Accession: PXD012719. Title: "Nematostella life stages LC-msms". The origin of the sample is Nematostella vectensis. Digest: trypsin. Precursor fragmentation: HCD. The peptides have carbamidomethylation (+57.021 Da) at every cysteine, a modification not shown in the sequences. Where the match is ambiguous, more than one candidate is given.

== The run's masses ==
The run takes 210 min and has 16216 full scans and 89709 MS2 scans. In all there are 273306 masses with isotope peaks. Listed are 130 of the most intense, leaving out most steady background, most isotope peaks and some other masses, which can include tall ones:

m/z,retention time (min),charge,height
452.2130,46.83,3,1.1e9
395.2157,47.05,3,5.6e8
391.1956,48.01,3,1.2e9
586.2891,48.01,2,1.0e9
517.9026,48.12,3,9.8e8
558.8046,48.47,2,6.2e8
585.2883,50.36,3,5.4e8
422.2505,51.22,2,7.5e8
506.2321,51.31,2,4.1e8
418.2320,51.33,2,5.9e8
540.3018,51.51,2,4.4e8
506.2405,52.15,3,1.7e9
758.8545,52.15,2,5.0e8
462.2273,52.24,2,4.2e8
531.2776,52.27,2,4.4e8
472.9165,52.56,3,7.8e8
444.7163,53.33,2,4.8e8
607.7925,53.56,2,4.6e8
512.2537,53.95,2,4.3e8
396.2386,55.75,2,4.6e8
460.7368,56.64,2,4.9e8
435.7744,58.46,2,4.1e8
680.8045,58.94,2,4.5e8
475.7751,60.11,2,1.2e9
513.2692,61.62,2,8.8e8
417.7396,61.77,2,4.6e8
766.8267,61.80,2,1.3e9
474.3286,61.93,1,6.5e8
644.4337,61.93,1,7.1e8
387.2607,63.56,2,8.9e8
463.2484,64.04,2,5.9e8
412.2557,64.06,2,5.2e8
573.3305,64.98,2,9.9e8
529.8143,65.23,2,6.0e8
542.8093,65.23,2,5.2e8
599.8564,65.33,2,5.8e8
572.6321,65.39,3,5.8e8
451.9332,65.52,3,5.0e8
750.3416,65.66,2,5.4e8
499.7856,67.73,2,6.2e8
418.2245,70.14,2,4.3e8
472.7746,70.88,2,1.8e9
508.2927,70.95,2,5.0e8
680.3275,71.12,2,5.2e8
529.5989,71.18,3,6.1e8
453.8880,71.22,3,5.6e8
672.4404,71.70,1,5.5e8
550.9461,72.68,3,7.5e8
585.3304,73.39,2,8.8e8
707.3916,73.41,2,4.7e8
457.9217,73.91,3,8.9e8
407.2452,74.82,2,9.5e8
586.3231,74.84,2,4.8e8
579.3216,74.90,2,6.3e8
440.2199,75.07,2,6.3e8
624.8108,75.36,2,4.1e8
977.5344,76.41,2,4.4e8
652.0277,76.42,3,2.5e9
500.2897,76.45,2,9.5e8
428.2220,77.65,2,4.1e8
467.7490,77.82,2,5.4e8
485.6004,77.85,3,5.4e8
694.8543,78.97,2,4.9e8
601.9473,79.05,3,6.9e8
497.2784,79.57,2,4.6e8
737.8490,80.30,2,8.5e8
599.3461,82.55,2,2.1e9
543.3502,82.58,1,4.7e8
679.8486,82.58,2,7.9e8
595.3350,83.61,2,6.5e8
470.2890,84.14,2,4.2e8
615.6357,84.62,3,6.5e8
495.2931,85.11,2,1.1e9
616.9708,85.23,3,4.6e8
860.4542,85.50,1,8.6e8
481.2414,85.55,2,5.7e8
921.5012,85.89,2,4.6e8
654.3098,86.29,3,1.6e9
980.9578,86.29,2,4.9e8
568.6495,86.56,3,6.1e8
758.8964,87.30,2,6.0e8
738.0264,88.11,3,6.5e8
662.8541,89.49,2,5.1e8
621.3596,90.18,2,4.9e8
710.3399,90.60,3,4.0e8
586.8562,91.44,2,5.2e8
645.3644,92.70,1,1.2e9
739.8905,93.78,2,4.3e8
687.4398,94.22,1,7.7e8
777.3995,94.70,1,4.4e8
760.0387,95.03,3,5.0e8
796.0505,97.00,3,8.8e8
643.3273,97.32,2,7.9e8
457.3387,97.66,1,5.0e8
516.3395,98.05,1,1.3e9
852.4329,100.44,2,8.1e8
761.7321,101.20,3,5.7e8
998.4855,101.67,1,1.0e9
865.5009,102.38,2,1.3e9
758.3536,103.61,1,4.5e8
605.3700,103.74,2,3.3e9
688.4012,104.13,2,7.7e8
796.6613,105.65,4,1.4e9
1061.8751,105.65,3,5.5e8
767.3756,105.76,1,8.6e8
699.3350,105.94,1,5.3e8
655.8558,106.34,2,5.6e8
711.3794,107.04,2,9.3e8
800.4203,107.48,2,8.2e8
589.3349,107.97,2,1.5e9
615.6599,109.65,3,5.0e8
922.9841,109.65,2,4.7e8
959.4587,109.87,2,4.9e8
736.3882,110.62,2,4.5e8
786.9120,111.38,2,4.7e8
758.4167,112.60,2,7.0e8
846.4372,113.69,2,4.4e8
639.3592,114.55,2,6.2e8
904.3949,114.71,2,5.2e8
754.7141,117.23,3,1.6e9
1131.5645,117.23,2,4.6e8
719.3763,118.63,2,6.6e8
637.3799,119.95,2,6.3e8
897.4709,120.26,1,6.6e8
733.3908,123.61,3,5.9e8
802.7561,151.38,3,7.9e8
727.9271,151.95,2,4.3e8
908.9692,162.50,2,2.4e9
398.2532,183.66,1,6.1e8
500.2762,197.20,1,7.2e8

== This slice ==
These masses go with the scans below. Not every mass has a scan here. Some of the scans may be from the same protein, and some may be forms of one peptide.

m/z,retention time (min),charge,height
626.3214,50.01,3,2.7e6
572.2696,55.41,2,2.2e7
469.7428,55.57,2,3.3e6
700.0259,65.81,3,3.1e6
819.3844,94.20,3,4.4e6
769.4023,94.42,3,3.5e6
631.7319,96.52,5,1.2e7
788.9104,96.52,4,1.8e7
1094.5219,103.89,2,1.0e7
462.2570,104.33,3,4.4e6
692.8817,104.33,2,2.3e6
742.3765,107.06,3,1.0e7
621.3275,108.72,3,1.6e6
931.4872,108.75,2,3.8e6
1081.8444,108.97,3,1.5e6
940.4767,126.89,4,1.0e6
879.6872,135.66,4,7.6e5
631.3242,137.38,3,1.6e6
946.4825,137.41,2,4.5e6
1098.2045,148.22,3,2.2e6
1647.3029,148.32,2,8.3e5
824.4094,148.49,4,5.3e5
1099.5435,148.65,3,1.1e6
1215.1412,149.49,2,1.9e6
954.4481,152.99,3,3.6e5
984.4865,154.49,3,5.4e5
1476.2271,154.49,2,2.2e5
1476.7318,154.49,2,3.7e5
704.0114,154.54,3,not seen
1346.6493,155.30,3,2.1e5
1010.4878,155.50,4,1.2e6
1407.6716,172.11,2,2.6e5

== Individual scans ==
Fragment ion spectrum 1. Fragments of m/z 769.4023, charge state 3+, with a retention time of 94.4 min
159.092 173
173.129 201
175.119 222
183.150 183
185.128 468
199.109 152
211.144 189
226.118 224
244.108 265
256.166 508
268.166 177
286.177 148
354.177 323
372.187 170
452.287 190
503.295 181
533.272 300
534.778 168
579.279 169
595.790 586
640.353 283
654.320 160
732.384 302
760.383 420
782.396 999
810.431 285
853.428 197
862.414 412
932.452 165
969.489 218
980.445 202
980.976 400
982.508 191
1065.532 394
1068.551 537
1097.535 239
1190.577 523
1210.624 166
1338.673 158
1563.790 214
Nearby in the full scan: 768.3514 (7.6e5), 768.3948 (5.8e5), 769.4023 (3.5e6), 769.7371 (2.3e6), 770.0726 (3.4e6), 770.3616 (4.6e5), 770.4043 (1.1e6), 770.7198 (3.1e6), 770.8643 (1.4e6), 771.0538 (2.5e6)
Best match: AIALTLCPQQLDENVHSQLR (near certain)
Source protein: Eukaryotic translation initiation factor 3 subunit L (v1g169424, A7SDW5)
Annotation: y1 175.12, y4 503.30, y5 640.35, y8 982.51, y9 1097.54, y10 1210.62, y11 1338.67, y13 1563.79, y13 2+ 782.40, y14 2+ 862.41, b2 185.13, b3 256.17, b5-H2O 452.29, internal-ALT-H2O 268.17, internal-ALT 286.18, internal-PQQ 354.18

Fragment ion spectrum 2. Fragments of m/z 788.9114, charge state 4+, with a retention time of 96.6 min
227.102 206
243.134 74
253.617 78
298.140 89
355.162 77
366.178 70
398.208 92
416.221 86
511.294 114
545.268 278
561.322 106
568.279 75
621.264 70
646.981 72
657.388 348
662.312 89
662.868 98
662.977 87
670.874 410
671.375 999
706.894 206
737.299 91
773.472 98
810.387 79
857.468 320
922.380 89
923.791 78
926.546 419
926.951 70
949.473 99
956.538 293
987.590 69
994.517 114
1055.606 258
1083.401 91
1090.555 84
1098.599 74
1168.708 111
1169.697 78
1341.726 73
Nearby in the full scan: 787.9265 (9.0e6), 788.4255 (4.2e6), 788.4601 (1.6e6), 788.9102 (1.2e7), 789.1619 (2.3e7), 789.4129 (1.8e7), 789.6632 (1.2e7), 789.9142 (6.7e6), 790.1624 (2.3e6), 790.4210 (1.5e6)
Best match: TAVIDHISHDVSDLDQHTLVVAEPSNVIK (toss-up)
Source protein: Dolichyl-diphosphooligosaccharide--protein glycosyltransferase 48 kDa subunit (NEMVEDRAFT_v1g186036, A7S5W3), if the peptide is right
Annotation: y6 657.39, y8 857.47, y9 956.54, y10 1055.61, b10 2+ 545.27, b18 3+ 662.31, internal-AEP 298.14, internal-IDH 366.18

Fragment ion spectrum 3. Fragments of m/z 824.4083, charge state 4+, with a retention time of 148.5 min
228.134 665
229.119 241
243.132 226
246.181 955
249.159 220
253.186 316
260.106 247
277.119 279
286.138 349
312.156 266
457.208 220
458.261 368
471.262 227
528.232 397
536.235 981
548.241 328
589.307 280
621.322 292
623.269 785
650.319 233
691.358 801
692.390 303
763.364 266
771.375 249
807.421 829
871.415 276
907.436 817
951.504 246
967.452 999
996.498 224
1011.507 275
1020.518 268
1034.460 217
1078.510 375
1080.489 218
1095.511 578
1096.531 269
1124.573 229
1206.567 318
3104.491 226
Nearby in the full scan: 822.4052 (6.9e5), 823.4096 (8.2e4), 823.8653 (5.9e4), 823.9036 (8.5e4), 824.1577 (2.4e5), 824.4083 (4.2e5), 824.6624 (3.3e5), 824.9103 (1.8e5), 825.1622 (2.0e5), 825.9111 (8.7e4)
Best match: QVPVDTDLQEIIKEISMMQQCDSPYVVK as its M+1 isotope (very likely)
Source protein: non-specific serine/threonine protein kinase (NEMVEDRAFT_v1g241948, A7S0A9)
Annotation: y2 246.18, y6 692.39, y7 807.42, y8 967.45, y9 1095.51, b2 228.13, b9 996.50, internal-PVD 312.16, internal-KEIS 458.26, internal-PVDTD 528.23

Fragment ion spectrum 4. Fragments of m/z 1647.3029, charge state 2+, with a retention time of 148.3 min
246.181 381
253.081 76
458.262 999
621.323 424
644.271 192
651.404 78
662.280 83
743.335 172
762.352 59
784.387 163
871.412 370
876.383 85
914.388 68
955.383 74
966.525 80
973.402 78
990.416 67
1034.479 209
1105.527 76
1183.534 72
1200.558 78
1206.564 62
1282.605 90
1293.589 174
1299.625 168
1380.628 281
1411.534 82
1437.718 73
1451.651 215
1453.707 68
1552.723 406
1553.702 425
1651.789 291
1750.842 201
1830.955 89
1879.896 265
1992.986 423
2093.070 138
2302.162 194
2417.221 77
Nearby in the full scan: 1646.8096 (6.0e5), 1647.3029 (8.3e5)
Best match: GVGMTTDVDNPLVLEVVTASSTAYSYYPDVK as its M+2 isotope (near certain)
Source protein: Dolichyl-diphosphooligosaccharide--protein glycosyltransferase 48 kDa subunit (NEMVEDRAFT_v1g186036, A7S5W3)
Annotation: y2 246.18, y4 458.26, y5 621.32, y6 784.39, y7 871.41, y8 1034.48, y9 1105.53, y10 1206.56, y11 1293.59, y12 1380.63, y13 1451.65, y14 1552.72, y15 1651.79, y16 1750.84, y17 1879.90, y18 1992.99, y21 2302.16, b7 662.28, b9 876.38, b10 990.42, b12 1200.56, b13 1299.63, b7-H2O 644.27, b8-H2O 743.34, b10-NH3 973.40, b12-NH3 1183.53, b13-NH3 1282.61, internal-PLVLEV 651.40

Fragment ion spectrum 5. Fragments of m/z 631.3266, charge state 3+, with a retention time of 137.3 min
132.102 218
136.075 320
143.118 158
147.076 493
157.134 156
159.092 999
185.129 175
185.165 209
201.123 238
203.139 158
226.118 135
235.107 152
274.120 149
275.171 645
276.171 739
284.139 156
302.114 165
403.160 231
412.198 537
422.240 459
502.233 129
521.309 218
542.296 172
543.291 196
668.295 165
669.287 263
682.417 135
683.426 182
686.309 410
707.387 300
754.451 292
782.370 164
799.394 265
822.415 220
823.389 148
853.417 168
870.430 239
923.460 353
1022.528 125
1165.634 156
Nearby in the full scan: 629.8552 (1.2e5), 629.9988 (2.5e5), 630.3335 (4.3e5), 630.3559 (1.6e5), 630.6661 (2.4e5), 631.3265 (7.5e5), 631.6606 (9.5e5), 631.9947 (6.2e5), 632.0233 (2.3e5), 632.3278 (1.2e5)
Best match: SGNQDLALAVTDWVFKQ (near certain)
Source protein: Dolichyl-diphosphooligosaccharide--protein glycosyltransferase 48 kDa subunit (NEMVEDRAFT_v1g186036, A7S5W3)
Annotation: y1 147.08, y2 275.17, y3 422.24, y4 521.31, y5 707.39, y6 822.42, y7 923.46, y8 1022.53, b7 686.31, b8 799.39, b9 870.43, b7-H2O 668.30, b7-NH3 669.29, b8-NH3 782.37, internal-LA-CO 157.13, internal-LA 185.13, internal-VT 201.12, internal-DW-CO 274.12, internal-FK 276.17, internal-DW 302.11, internal-TDW 403.16, internal-VTDW 502.23, immonium W 159.09

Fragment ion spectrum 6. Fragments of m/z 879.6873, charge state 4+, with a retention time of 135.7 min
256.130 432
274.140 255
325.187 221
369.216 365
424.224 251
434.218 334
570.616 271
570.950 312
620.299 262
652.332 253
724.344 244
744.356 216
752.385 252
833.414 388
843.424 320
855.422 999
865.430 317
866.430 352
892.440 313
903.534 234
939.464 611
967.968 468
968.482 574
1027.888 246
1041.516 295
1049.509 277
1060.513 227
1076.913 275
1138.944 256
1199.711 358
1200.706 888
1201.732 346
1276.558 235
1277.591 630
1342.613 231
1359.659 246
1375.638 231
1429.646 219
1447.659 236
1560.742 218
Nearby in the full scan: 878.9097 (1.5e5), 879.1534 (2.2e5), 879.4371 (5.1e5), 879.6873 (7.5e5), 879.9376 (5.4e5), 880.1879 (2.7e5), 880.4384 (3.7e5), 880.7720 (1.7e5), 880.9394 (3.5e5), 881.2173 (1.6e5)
Best match: KDPTISEVFASLEYGPAPEASNAVNAWLTSHGR as its M+1 isotope (toss-up)
Source protein: Aldehyde dehydrogenase domain-containing protein (NEMVEDRAFT_v1g235302, A7SDD6), if the peptide is right
Annotation: y9 1041.52, y16 2+ 855.42, y16 3+ 570.62, y18 2+ 939.46, y19 2+ 967.97, y20 2+ 1049.51, y24 3+ 833.41, b4-H2O 424.22, y16 3+ M+1 570.95

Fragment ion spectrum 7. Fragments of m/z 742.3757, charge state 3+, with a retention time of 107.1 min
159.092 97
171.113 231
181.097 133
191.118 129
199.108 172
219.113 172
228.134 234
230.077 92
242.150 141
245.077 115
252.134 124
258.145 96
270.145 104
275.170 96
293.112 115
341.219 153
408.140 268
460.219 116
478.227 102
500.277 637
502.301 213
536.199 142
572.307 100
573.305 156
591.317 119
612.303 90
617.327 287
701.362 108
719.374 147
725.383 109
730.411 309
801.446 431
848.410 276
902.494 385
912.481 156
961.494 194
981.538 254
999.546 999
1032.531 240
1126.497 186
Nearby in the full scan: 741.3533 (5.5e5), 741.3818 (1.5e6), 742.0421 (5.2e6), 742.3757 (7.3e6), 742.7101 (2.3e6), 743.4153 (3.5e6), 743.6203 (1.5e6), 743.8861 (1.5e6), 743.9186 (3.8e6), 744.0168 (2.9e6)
Best match: FATSALQYEDVPTAIDNLQK as its M+1 isotope (near certain)
Source protein: Vacuolar protein sorting-associated protein VTA1 homolog (NEMVEDRAFT_v1g94572, A7RV00)
Annotation: y2 275.17, y4 502.30, y5 617.33, y6 730.41, y7 801.45, y8 902.49, y9 999.55, y9 2+ 500.28, b2 219.11, b5 478.23, b6 591.32, b7 719.37, b10 1126.50, y2-NH3 258.15, y9-H2O 981.54, b5-H2O 460.22, b6-H2O 573.31, b7-H2O 701.36, a2 191.12, internal-PT-CO 171.11, internal-PT-H2O 181.10, internal-PT 199.11, internal-NL 228.13, internal-DN 230.08, internal-LQ 242.15, internal-ED 245.08, internal-PTA-H2O 252.13, internal-PTA 270.15, internal-YE 293.11, internal-YED 408.14, internal-QYED 536.20, internal-PTAIDN 612.30

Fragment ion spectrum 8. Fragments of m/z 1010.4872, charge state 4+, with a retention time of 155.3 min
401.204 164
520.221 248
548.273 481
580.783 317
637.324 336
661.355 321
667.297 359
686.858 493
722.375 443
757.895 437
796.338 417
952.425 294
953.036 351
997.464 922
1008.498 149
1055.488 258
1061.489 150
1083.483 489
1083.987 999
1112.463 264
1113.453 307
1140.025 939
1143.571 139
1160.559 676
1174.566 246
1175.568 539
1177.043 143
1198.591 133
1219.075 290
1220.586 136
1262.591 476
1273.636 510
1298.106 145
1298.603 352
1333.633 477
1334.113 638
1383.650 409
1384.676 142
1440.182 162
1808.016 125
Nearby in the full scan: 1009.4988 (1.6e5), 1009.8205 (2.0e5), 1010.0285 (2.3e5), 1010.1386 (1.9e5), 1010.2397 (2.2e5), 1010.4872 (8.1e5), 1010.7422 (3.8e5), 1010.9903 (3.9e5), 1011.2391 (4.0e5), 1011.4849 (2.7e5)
Best match: AITDFIDGGGNVLVAASSAIGDPLRELGSECGVEFDEEK as its M+1 isotope (near certain)
Source protein: Dolichyl-diphosphooligosaccharide--protein glycosyltransferase 48 kDa subunit (NEMVEDRAFT_v1g186036, A7S5W3)
Annotation: y4 520.22, y5 667.30, y6 796.34, y8 952.43, y9 1112.46, y17 2+ 997.46, y19 2+ 1083.48, y20 2+ 1140.03, y21 2+ 1175.57, y22 2+ 1219.08, y23 2+ 1262.59, y24 2+ 1298.11, y25 2+ 1333.63, b4 401.20, b5 548.27, b6 661.36, b11 1061.49, b12 1160.56, b13 1273.64, y19 2+ M+1 1083.99, y24 2+ M+1 1298.60

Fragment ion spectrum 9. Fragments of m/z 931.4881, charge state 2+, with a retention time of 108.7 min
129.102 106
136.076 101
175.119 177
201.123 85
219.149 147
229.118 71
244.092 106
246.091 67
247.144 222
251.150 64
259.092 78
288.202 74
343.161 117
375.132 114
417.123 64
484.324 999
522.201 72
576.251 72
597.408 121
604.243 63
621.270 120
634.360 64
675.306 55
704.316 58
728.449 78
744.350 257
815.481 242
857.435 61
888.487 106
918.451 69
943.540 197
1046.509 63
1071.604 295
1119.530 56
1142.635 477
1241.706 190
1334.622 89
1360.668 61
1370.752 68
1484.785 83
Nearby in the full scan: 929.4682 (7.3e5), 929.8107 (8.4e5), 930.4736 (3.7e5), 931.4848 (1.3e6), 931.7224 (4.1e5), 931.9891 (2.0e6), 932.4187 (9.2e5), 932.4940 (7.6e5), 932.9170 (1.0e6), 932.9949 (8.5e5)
Best match: VFMNEVAQQSMIPVIR (near certain)
Source protein: Eukaryotic translation initiation factor 3 subunit L (v1g169424, A7SDW5)
Annotation: y1 175.12, y2 288.20, y4 484.32, y5 597.41, y6 728.45, y7 815.48, y8 943.54, y9 1071.60, y10 1142.64, y11 1241.71, y12 1370.75, y13 1484.79, b2 247.14, b5 621.27, b5-NH3 604.24, a2 219.15, internal-EV-CO 201.12, internal-EV 229.12, internal-NE 244.09, internal-MN 246.09, internal-NEV 343.16, internal-MNE 375.13, internal-FMNE 522.20

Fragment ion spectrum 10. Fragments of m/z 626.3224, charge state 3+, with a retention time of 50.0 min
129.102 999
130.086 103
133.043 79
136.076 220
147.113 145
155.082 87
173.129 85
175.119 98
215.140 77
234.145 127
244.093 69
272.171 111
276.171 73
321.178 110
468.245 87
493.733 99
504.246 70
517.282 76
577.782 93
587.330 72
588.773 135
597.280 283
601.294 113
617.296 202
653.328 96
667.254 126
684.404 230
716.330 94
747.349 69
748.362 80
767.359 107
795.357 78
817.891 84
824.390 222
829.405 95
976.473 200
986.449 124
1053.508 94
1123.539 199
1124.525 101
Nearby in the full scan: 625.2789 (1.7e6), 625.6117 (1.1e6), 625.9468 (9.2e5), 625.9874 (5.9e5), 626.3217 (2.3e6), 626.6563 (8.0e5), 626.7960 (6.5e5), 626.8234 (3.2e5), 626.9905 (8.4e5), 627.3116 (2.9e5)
Best match: LKGNSLAPGSQGNGQFSSK (very likely)
Source protein: Argonaute 2 (U3MH35)
Annotation: y1 147.11, y2 234.15, y3 321.18, y4 468.25, y6 653.33, y8 824.39, y12 2+ 597.28, b7 684.40, y1-H2O 129.10, y1-NH3 130.09, y12-NH3 2+ 588.77

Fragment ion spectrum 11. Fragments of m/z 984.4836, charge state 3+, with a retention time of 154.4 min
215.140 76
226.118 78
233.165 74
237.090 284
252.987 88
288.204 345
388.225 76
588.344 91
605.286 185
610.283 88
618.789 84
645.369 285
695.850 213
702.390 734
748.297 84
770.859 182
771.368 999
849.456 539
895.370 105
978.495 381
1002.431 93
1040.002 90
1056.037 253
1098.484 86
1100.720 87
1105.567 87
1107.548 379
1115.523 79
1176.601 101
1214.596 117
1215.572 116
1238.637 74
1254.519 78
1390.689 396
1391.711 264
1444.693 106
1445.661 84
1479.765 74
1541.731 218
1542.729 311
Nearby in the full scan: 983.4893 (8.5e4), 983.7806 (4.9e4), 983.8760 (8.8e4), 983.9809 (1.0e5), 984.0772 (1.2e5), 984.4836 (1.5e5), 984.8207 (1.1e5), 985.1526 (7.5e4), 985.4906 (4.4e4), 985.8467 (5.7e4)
Best match: YGEFLYDNLVIFSPSVEEFGGSLNVR (very likely)
Source protein: Dolichyl-diphosphooligosaccharide--protein glycosyltransferase 48 kDa subunit (NEMVEDRAFT_v1g186036, A7S5W3)
Annotation: y3 388.23, y5 588.34, y6 645.37, y7 702.39, y8 849.46, y9 978.50, y10 1107.55, y13 1390.69, y13 2+ 695.85, b5 610.28, b8 1002.43, b9 1115.52, b10 1214.60, b9-NH3 1098.48

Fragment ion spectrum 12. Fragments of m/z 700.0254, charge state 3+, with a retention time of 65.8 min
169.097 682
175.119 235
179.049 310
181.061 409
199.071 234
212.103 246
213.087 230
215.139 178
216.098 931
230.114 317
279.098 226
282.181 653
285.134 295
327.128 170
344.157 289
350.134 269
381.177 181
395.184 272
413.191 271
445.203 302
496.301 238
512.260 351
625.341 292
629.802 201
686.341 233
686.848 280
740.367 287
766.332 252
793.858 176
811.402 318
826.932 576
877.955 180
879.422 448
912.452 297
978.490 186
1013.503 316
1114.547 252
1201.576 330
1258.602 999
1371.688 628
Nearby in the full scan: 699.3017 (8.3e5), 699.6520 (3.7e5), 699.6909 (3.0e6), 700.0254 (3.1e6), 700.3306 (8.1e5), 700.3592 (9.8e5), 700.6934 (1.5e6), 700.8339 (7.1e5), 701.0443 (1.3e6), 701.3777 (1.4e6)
Best match: SQQTPAIIGSTTTADEHLAR as its M+1 isotope (near certain)
Source protein: Argonaute 2 (U3MH35)
Annotation: y1 175.12, y4 496.30, y5 625.34, y6 740.37, y7 811.40, y8 912.45, y9 1013.50, y10 1114.55, y11 1201.58, y12 1258.60, y12 2+ 629.80, y13 1371.69, y13 2+ 686.34, y16 2+ 826.93, b2 216.10, b3 344.16, b4 445.20, b2-NH3 199.07, b3-NH3 327.13, internal-PA 169.10, internal-QT-H2O 212.10, internal-QT 230.11, internal-PAI 282.18, y13 2+ M+1 686.85

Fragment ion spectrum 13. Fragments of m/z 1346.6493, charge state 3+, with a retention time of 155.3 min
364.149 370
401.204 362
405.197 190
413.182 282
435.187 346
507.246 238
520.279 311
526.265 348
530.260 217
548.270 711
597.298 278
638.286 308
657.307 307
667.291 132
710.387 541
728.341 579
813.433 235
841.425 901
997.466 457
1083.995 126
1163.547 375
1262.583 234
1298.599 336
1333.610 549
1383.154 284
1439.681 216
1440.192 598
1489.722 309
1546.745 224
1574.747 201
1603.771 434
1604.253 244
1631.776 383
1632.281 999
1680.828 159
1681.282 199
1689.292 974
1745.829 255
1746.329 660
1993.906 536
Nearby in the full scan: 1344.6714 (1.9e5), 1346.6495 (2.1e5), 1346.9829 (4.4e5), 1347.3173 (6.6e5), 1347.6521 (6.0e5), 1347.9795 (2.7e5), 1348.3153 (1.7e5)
Best match: AITDFIDGGGNVLVAASSAIGDPLRELGSECGVEFDEEK (very likely)
Source protein: Dolichyl-diphosphooligosaccharide--protein glycosyltransferase 48 kDa subunit (NEMVEDRAFT_v1g186036, A7S5W3)
Annotation: y3 405.20, y5 667.29, y17 1993.91, y17 2+ 997.47, y23 2+ 1262.58, y25 2+ 1333.61, y26 2+ 1383.15, y27 2+ 1439.68, y30 2+ 1574.75, y32 2+ 1631.78, y33 2+ 1689.29, y34 2+ 1745.83, b4 401.20, b5 548.27, b5-H2O 530.26, a5 520.28, internal-TDF 364.15, y27 2+ M+1 1440.19, y32 2+ M+1 1632.28, y34 2+ M+1 1746.33

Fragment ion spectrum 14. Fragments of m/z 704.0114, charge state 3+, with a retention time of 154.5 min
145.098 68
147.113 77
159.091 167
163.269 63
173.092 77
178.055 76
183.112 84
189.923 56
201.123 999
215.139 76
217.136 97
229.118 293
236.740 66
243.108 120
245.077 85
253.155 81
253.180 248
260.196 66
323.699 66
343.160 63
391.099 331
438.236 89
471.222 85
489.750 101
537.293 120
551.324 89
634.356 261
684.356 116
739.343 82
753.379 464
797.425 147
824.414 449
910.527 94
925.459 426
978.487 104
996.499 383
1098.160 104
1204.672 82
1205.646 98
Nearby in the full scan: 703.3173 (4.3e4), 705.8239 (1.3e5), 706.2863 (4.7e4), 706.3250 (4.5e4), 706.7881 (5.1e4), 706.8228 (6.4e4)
Best match: DINQWVDELATASDQYLK as its M+1 isotope (near certain)
Source protein: Argonaute 2 (U3MH35)
Annotation: y1 147.11, y2 260.20, y4 551.32, y6 753.38, y7 824.41, y8 925.46, y9 996.50, b2 229.12, b3 343.16, b4 471.22, y9-H2O 978.49, y9-H2O 2+ 489.75, b6-NH3 739.34, a2 201.12, internal-AT-CO 145.10, internal-AT 173.09, internal-NQ 243.11, internal-DE 245.08, immonium W 159.09

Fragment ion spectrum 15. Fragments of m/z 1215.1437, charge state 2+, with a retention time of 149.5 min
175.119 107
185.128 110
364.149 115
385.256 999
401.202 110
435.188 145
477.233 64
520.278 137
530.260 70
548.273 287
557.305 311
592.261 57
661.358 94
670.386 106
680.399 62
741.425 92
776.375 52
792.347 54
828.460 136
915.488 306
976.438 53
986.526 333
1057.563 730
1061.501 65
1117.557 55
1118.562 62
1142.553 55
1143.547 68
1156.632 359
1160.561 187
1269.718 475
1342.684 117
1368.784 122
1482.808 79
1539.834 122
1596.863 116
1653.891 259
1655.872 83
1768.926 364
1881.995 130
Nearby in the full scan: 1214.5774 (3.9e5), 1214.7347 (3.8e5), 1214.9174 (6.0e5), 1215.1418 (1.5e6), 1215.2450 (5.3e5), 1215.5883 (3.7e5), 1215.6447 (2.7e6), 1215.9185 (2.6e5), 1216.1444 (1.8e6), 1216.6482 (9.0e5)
Against scan 13, the neutral mass is about 1608.65 Da lighter. The peaks in common include scan 13's b4 and b5. Moved by the same mass: scan 13's y17 to 385.26 (y3 here).
Best match: AITDFIDGGGNVLVAASSAIGDPLR (near certain)
Source protein: Dolichyl-diphosphooligosaccharide--protein glycosyltransferase 48 kDa subunit (NEMVEDRAFT_v1g186036, A7S5W3)
Annotation: y1 175.12, y3 385.26, y5 557.31, y6 670.39, y7 741.43, y8 828.46, y9 915.49, y10 986.53, y11 1057.56, y12 1156.63, y13 1269.72, y14 1368.78, y15 1482.81, y16 1539.83, y17 1596.86, y18 1653.89, y19 1768.93, y20 1882.00, b2 185.13, b4 401.20, b5 548.27, b6 661.36, b7 776.38, b11 1061.50, b12 1160.56, b5-H2O 530.26, b12-H2O 1142.55, b12-NH3 1143.55, a5 520.28, internal-TDF 364.15, internal-ITDF 477.23

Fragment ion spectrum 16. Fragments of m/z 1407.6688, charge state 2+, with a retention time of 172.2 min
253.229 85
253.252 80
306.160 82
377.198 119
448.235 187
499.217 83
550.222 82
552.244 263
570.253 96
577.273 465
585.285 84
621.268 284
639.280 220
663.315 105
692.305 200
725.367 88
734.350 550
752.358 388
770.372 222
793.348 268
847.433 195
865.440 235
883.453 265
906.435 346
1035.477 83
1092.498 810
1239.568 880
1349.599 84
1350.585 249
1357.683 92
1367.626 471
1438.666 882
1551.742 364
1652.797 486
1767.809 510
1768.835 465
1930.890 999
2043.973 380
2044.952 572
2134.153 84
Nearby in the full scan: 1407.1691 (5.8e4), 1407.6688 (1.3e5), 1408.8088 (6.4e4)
Best match: SFYTASLIYDTLAQFGELTDEAAMR as its M+1 isotope (near certain)
Source protein: Vacuolar protein sorting-associated protein VTA1 homolog (NEMVEDRAFT_v1g94572, A7RV00)
Annotation: y2 306.16, y3 377.20, y4 448.24, y5 577.27, y6 692.31, y7 793.35, y8 906.44, y9 1035.48, y10 1092.50, y11 1239.57, y12 1367.63, y13 1438.67, y14 1551.74, y15 1652.80, y16 1767.81, y17 1930.89, y18 2043.97, b4 499.22, b5 570.25, b7 770.37, b8 883.45, y12-H2O 1349.60, y12-NH3 1350.59, b5-H2O 552.24, b6-H2O 639.28, b7-H2O 752.36, b8-H2O 865.44, b12-H2O 1357.68

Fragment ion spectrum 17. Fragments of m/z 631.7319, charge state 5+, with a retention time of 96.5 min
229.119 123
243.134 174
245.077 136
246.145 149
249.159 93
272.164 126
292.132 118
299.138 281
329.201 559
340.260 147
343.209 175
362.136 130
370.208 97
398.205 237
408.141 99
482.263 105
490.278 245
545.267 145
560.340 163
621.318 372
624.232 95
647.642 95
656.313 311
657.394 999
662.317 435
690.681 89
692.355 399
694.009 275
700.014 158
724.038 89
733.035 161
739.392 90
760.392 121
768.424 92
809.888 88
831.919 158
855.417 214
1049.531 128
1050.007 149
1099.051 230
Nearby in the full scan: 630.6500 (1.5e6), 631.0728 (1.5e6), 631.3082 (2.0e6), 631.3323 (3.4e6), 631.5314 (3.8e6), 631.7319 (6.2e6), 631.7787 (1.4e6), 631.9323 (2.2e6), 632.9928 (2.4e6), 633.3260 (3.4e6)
Best match: TAVIDHISHDVSDLDQHTLVVAEPSNVIK as its M+2 isotope (very likely)
Source protein: Dolichyl-diphosphooligosaccharide--protein glycosyltransferase 48 kDa subunit (NEMVEDRAFT_v1g186036, A7S5W3)
Annotation: y5 560.34, y6 657.39, y6 2+ 329.20, b3 272.16, b10 2+ 545.27, b15 2+ 809.89, b18 3+ 662.32, b19 3+ 700.01, b20 2+ 1099.05, b20 3+ 733.04, y7-H2O 768.42, b5-H2O 482.26, internal-ID 229.12, internal-PSN 299.14, internal-PSNV 398.21

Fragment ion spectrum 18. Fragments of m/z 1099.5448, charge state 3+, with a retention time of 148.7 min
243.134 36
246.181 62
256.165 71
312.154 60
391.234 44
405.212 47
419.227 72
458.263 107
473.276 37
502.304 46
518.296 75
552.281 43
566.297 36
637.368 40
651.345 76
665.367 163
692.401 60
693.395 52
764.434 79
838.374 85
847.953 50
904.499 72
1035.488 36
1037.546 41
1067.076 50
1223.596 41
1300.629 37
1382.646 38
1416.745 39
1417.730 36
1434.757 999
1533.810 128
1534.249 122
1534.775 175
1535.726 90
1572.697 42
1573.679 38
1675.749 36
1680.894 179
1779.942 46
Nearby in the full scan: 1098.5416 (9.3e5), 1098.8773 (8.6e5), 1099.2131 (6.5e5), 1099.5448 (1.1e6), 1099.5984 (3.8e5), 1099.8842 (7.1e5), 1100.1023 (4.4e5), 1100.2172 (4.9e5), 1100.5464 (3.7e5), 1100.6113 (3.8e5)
Best match: QVPVDTDLQEIIKEISMMQQCDSPYVVK as its M+3 isotope (toss-up)
Source protein: non-specific serine/threonine protein kinase (NEMVEDRAFT_v1g241948, A7S0A9), if the peptide is right
Annotation: y2 246.18, y6 692.40, y10 1223.60, y13 1572.70

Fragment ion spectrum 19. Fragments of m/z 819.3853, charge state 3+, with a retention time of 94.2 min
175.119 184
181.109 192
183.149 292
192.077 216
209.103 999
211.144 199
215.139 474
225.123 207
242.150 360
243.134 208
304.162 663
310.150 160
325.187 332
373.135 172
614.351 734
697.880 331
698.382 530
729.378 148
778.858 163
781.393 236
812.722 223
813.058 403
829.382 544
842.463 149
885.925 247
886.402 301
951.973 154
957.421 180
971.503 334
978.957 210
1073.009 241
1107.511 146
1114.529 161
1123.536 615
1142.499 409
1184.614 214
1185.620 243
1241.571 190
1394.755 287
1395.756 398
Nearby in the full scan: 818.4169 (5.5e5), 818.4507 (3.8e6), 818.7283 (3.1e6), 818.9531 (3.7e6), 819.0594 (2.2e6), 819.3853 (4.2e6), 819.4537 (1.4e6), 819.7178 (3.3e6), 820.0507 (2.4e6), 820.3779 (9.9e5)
Best match: ELAGEDAITSDIVGQAHMDEQAR (very likely)
Source protein: Vacuolar protein sorting-associated protein VTA1 homolog (NEMVEDRAFT_v1g94572, A7RV00)
Annotation: y1 175.12, y8 957.42, y10 1142.50, y11 1241.57, y14 2+ 778.86, y15 2+ 829.38, y16 2+ 885.93, y18 2+ 978.96, y21 2+ 1107.51, b2 243.13, b2-H2O 225.12, a2 215.14, internal-LAG 242.15, internal-DEQ 373.14

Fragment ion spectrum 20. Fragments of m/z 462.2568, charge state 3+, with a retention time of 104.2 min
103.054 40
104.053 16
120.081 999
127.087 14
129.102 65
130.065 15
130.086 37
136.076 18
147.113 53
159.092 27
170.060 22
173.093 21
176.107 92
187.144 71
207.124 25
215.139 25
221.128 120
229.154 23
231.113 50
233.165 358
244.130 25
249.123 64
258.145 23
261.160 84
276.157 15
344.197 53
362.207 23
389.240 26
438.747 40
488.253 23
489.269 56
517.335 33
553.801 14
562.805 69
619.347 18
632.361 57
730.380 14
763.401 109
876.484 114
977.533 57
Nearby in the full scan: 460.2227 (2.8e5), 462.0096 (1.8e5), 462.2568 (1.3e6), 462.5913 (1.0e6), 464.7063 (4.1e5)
Best match: FLFTLMDKLEK (near certain)
Source protein: Vacuolar protein sorting-associated protein VTA1 homolog (NEMVEDRAFT_v1g94572, A7RV00)
Annotation: y1 147.11, y2 276.16, y3 389.24, y4 517.34, y5 632.36, y6 763.40, y7 876.48, y7 2+ 438.75, y8 977.53, y8 2+ 489.27, y9 2+ 562.81, y10 2+ 619.35, b2 261.16, y1-H2O 129.10, y1-NH3 130.09, y2-H2O 258.15, y9-H2O 2+ 553.80, a2 233.17, internal-TL-CO 187.14, internal-TL 215.14, internal-FT-CO 221.13, internal-FT-H2O 231.11, internal-DK 244.13, internal-FT 249.12, internal-LFT-H2O 344.20, internal-LFT 362.21, internal-LMDK 488.25, immonium M 104.05, immonium F 120.08

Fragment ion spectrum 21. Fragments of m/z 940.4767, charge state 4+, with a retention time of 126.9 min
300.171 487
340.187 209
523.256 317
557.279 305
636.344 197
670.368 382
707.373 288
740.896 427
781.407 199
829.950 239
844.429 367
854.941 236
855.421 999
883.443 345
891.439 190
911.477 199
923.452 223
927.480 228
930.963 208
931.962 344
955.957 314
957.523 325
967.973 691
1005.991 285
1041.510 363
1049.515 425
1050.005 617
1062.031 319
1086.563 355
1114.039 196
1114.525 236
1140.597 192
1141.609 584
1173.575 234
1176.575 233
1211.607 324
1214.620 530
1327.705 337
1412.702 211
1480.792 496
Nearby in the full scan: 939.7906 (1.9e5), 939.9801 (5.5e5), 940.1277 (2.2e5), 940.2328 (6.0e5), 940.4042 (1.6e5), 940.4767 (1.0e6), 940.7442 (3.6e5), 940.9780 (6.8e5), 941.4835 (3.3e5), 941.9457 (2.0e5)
Best match: LKKDPTISEVFASLEYGPAPEASNAVNAWLTSHGR as its M+3 isotope (very likely)
Source protein: Aldehyde dehydrogenase domain-containing protein (NEMVEDRAFT_v1g235302, A7SDD6)
Annotation: y5 557.28, y6 670.37, y8 927.48, y9 1041.51, y10 1140.60, y11 1211.61, y13 1412.70, y16 2+ 855.42, y19 2+ 967.97, y20 2+ 1049.52, y21 2+ 1114.04, b15 2+ 829.95, b16 2+ 911.48, y18-NH3 2+ 930.96, y10 M+1 1141.61

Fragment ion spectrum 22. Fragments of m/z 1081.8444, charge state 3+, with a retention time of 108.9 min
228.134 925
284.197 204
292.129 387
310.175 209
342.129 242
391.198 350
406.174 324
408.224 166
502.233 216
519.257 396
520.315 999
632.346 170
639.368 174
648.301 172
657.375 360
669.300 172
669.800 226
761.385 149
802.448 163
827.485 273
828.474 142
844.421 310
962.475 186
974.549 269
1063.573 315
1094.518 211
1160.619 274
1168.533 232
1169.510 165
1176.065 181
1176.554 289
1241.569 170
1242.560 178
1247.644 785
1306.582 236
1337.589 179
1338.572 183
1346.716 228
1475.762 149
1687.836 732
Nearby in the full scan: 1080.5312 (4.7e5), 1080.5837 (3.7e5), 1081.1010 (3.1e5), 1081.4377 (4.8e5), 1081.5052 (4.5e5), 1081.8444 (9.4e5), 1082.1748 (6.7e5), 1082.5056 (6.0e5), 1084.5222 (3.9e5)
Best match: INYQLEMYNTNGNPDEVSGEFGIHPLYK as its M+1 isotope (very likely)
Source protein: Eukaryotic translation initiation factor 3 subunit L (v1g169424, A7SDW5)
Annotation: y2 310.18, y4 520.32, y5 657.38, y7 827.49, y8 974.55, y10 1160.62, y11 1247.64, y12 1346.72, y13 1475.76, y15 1687.84, y15 2+ 844.42, y20 2+ 1094.52, y21 2+ 1176.07, y22 2+ 1241.57, b2 228.13, b3 391.20, b4 519.26, b5 632.35, b6 761.39, b4-NH3 502.23, internal-YQ 292.13, internal-PDE 342.13, internal-NYQ 406.17

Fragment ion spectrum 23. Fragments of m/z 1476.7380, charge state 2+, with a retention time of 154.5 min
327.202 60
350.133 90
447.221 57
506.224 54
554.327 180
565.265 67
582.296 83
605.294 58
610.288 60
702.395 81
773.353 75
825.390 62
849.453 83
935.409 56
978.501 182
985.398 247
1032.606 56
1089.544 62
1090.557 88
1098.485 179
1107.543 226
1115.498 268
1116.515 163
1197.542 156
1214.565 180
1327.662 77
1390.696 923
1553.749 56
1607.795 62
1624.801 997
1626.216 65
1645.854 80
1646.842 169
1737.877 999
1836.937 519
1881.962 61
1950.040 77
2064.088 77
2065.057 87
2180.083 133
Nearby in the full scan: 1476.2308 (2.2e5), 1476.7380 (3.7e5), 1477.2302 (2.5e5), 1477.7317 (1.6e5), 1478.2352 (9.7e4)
Best match: YGEFLYDNLVIFSPSVEEFGGSLNVR as its M+1 isotope (very likely)
Source protein: Dolichyl-diphosphooligosaccharide--protein glycosyltransferase 48 kDa subunit (NEMVEDRAFT_v1g186036, A7S5W3)
Annotation: y7 702.40, y8 849.45, y9 978.50, y10 1107.54, y13 1390.70, y15 1624.80, y16 1737.88, y17 1836.94, y18 1950.04, y19 2064.09, b3 350.13, b5 610.29, b6 773.35, b9 1115.50, b10 1214.57, b11 1327.66, y10-H2O 1089.54, y15-NH3 1607.80, b8-NH3 985.40, b9-NH3 1098.49, b10-NH3 1197.54, a5 582.30, internal-NLV 327.20, internal-GEFL 447.22, internal-LYDN 506.22

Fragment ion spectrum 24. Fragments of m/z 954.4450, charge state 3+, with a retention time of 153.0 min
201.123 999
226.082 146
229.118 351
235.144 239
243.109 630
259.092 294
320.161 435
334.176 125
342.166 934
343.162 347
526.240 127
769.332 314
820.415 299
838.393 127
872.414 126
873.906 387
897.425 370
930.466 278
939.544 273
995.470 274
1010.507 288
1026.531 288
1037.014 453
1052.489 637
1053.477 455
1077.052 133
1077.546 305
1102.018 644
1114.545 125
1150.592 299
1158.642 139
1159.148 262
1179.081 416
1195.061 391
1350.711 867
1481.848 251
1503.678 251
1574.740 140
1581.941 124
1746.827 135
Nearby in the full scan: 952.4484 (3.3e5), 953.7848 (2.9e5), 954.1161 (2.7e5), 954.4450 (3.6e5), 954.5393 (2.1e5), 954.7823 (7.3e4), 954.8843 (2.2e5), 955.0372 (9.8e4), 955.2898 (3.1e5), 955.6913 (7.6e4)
Best match: DINQWVDELATASDQYLKNEYGMR as its M+2 isotope (very likely) or DINQ[Deamidated]WVDELATASDQYLKNEYGMR as its M+1 isotope (long shot)
Either deamidation, or the instrument picked a heavier isotope.
Source protein: Argonaute 2 (U3MH35)
Annotation (first sequence): y4 526.24, y6 769.33, y7 897.43, y8 1010.51, y12 1503.68, y13 1574.74, y14 2+ 838.39, y15 1746.83, y15 2+ 873.91, y16 2+ 930.47, y18 2+ 1052.49, y19 2+ 1102.02, y20 2+ 1195.06, b2 229.12, b3 343.16, b18-H2O 2+ 1037.01, a2 201.12, internal-NQ 243.11

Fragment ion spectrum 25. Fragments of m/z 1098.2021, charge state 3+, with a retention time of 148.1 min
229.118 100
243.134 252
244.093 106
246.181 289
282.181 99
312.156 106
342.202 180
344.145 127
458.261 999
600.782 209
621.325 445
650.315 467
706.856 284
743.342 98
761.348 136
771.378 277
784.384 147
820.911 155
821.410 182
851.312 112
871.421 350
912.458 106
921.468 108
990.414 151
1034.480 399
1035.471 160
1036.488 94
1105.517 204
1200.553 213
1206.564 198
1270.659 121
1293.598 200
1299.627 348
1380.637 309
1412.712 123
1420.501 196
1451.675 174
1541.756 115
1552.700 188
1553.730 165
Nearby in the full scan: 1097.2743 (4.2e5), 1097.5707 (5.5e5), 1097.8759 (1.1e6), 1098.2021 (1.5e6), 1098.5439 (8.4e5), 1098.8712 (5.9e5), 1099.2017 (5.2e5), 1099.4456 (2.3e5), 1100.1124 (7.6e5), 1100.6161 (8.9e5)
Best match: GVGMTTDVDNPLVLEVVTASSTAYSYYPDVK as its M+1 isotope (near certain)
Source protein: Dolichyl-diphosphooligosaccharide--protein glycosyltransferase 48 kDa subunit (NEMVEDRAFT_v1g186036, A7S5W3)
Annotation: y2 246.18, y4 458.26, y5 621.33, y6 784.38, y7 871.42, y8 1034.48, y9 1105.52, y10 1206.56, y11 1293.60, y12 1380.64, y13 1451.68, y14 1552.70, b8 761.35, b10 990.41, b12 1200.55, b13 1299.63, b14 1412.71, b15 1541.76, b8-H2O 743.34, internal-EV 229.12, internal-LE 243.13, internal-PDV 312.16, internal-VLE 342.20

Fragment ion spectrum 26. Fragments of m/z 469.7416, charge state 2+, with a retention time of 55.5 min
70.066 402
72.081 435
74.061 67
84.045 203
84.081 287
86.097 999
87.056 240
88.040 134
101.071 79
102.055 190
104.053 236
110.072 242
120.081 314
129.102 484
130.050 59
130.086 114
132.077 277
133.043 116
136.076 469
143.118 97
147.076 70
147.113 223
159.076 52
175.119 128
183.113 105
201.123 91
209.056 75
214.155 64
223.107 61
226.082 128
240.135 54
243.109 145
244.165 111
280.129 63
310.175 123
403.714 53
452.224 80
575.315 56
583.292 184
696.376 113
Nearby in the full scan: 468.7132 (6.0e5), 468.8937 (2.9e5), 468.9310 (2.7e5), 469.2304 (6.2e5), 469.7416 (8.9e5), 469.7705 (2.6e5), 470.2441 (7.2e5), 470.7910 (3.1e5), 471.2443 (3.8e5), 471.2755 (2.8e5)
Best match: NQLLCYK (very likely)
Source protein: Eukaryotic translation initiation factor 3 subunit L (v1g169424, A7SDW5)
Annotation: y1 147.11, y2 310.18, y4 583.29, y5 696.38, b2 243.11, y1-H2O 129.10, y1-NH3 130.09, b2-NH3 226.08, a1 87.06, immonium Q-NH3 84.05, immonium K-NH3 84.08, immonium L/I 86.10, immonium Q 101.07, immonium C(cam) 133.04, immonium Y 136.08

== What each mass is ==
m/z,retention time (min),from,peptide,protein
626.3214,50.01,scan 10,LKGNSLAPGSQGNGQFSSK,Argonaute 2 (U3MH35)
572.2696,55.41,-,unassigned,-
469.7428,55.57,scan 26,NQLLCYK,v1g169424
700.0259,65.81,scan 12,SQQTPAIIGSTTTADEHLAR as its M+1 isotope,Argonaute 2 (U3MH35)
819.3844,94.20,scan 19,ELAGEDAITSDIVGQAHMDEQAR,Vacuolar protein sorting-associated protein VTA1 homolog (A7RV00)
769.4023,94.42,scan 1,AIALTLCPQQLDENVHSQLR,v1g169424
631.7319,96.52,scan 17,TAVIDHISHDVSDLDQHTLVVAEPSNVIK as its M+2 isotope,Dolichyl-diphosphooligosaccharide--protein glycosyltransferase 48 kDa subunit (A7S5W3)
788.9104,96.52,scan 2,TAVIDHISHDVSDLDQHTLVVAEPSNVIK (uncertain),"Dolichyl-diphosphooligosaccharide--protein glycosyltransferase 48 kDa subunit (A7S5W3), if the peptide is right"
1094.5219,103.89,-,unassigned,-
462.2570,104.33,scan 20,FLFTLMDKLEK,Vacuolar protein sorting-associated protein VTA1 homolog (A7RV00)
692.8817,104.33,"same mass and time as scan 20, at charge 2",FLFTLMDKLEK,Vacuolar protein sorting-associated protein VTA1 homolog (A7RV00)
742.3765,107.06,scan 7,FATSALQYEDVPTAIDNLQK as its M+1 isotope,Vacuolar protein sorting-associated protein VTA1 homolog (A7RV00)
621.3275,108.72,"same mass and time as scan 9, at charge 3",VFMNEVAQQSMIPVIR,v1g169424
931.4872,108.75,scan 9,VFMNEVAQQSMIPVIR,v1g169424
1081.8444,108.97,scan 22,INYQLEMYNTNGNPDEVSGEFGIHPLYK as its M+1 isotope,v1g169424
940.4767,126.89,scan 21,LKKDPTISEVFASLEYGPAPEASNAVNAWLTSHGR as its M+3 isotope,Aldehyde dehydrogenase domain-containing protein (A7SDD6)
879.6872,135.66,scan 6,KDPTISEVFASLEYGPAPEASNAVNAWLTSHGR as its M+1 isotope (uncertain),"Aldehyde dehydrogenase domain-containing protein (A7SDD6), if the peptide is right"
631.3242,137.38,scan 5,SGNQDLALAVTDWVFKQ,Dolichyl-diphosphooligosaccharide--protein glycosyltransferase 48 kDa subunit (A7S5W3)
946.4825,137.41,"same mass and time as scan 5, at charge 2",SGNQDLALAVTDWVFKQ,Dolichyl-diphosphooligosaccharide--protein glycosyltransferase 48 kDa subunit (A7S5W3)
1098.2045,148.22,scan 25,GVGMTTDVDNPLVLEVVTASSTAYSYYPDVK as its M+1 isotope,Dolichyl-diphosphooligosaccharide--protein glycosyltransferase 48 kDa subunit (A7S5W3)
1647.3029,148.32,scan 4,GVGMTTDVDNPLVLEVVTASSTAYSYYPDVK as its M+2 isotope,Dolichyl-diphosphooligosaccharide--protein glycosyltransferase 48 kDa subunit (A7S5W3)
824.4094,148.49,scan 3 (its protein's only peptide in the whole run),QVPVDTDLQEIIKEISMMQQCDSPYVVK as its M+1 isotope,non-specific serine/threonine protein kinase (A7S0A9) (rests on one peptide)
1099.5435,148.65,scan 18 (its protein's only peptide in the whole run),QVPVDTDLQEIIKEISMMQQCDSPYVVK as its M+3 isotope (uncertain),"non-specific serine/threonine protein kinase (A7S0A9), if the peptide is right (rests on one peptide)"
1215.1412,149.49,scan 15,AITDFIDGGGNVLVAASSAIGDPLR,Dolichyl-diphosphooligosaccharide--protein glycosyltransferase 48 kDa subunit (A7S5W3)
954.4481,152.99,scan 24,DINQWVDELATASDQYLKNEYGMR as its M+2 isotope,Argonaute 2 (U3MH35)
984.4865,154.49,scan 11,YGEFLYDNLVIFSPSVEEFGGSLNVR,Dolichyl-diphosphooligosaccharide--protein glycosyltransferase 48 kDa subunit (A7S5W3)
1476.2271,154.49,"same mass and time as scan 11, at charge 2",YGEFLYDNLVIFSPSVEEFGGSLNVR,Dolichyl-diphosphooligosaccharide--protein glycosyltransferase 48 kDa subunit (A7S5W3)
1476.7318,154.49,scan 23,YGEFLYDNLVIFSPSVEEFGGSLNVR as its M+1 isotope,Dolichyl-diphosphooligosaccharide--protein glycosyltransferase 48 kDa subunit (A7S5W3)
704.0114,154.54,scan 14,DINQWVDELATASDQYLK as its M+1 isotope,Argonaute 2 (U3MH35)
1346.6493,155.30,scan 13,AITDFIDGGGNVLVAASSAIGDPLRELGSECGVEFDEEK,Dolichyl-diphosphooligosaccharide--protein glycosyltransferase 48 kDa subunit (A7S5W3)
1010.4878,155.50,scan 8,AITDFIDGGGNVLVAASSAIGDPLRELGSECGVEFDEEK as its M+1 isotope,Dolichyl-diphosphooligosaccharide--protein glycosyltransferase 48 kDa subunit (A7S5W3)
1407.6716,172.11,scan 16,SFYTASLIYDTLAQFGELTDEAAMR as its M+1 isotope,Vacuolar protein sorting-associated protein VTA1 homolog (A7RV00)

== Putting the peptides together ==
- Scans 1, 9, 22 and 26: 4 peptides of Eukaryotic translation initiation factor 3 subunit L (v1g169424, A7SDW5). These scans cover residues 205-232, 337-356, 411-426 and 453-459 of its 525 residues.
- Scans 4, 5, 8, 11, 13, 15, 17, 23 and 25: 6 peptides of Dolichyl-diphosphooligosaccharide--protein glycosyltransferase 48 kDa subunit (NEMVEDRAFT_v1g186036, A7S5W3). These scans cover residues 72-165, 182-212 and 269-285 of its 442 residues. Scan 2 may belong here too.
- Scans 7, 16, 19 and 20: 4 peptides of Vacuolar protein sorting-associated protein VTA1 homolog (NEMVEDRAFT_v1g94572, A7RV00). These scans cover residues 54-64, 68-90, 112-136 and 243-262 of its 270 residues.
- Scans 10, 12, 14 and 24: 4 peptides of Argonaute 2 (U3MH35). These scans cover residues 119-137, 230-249 and 606-629 of its 1175 residues.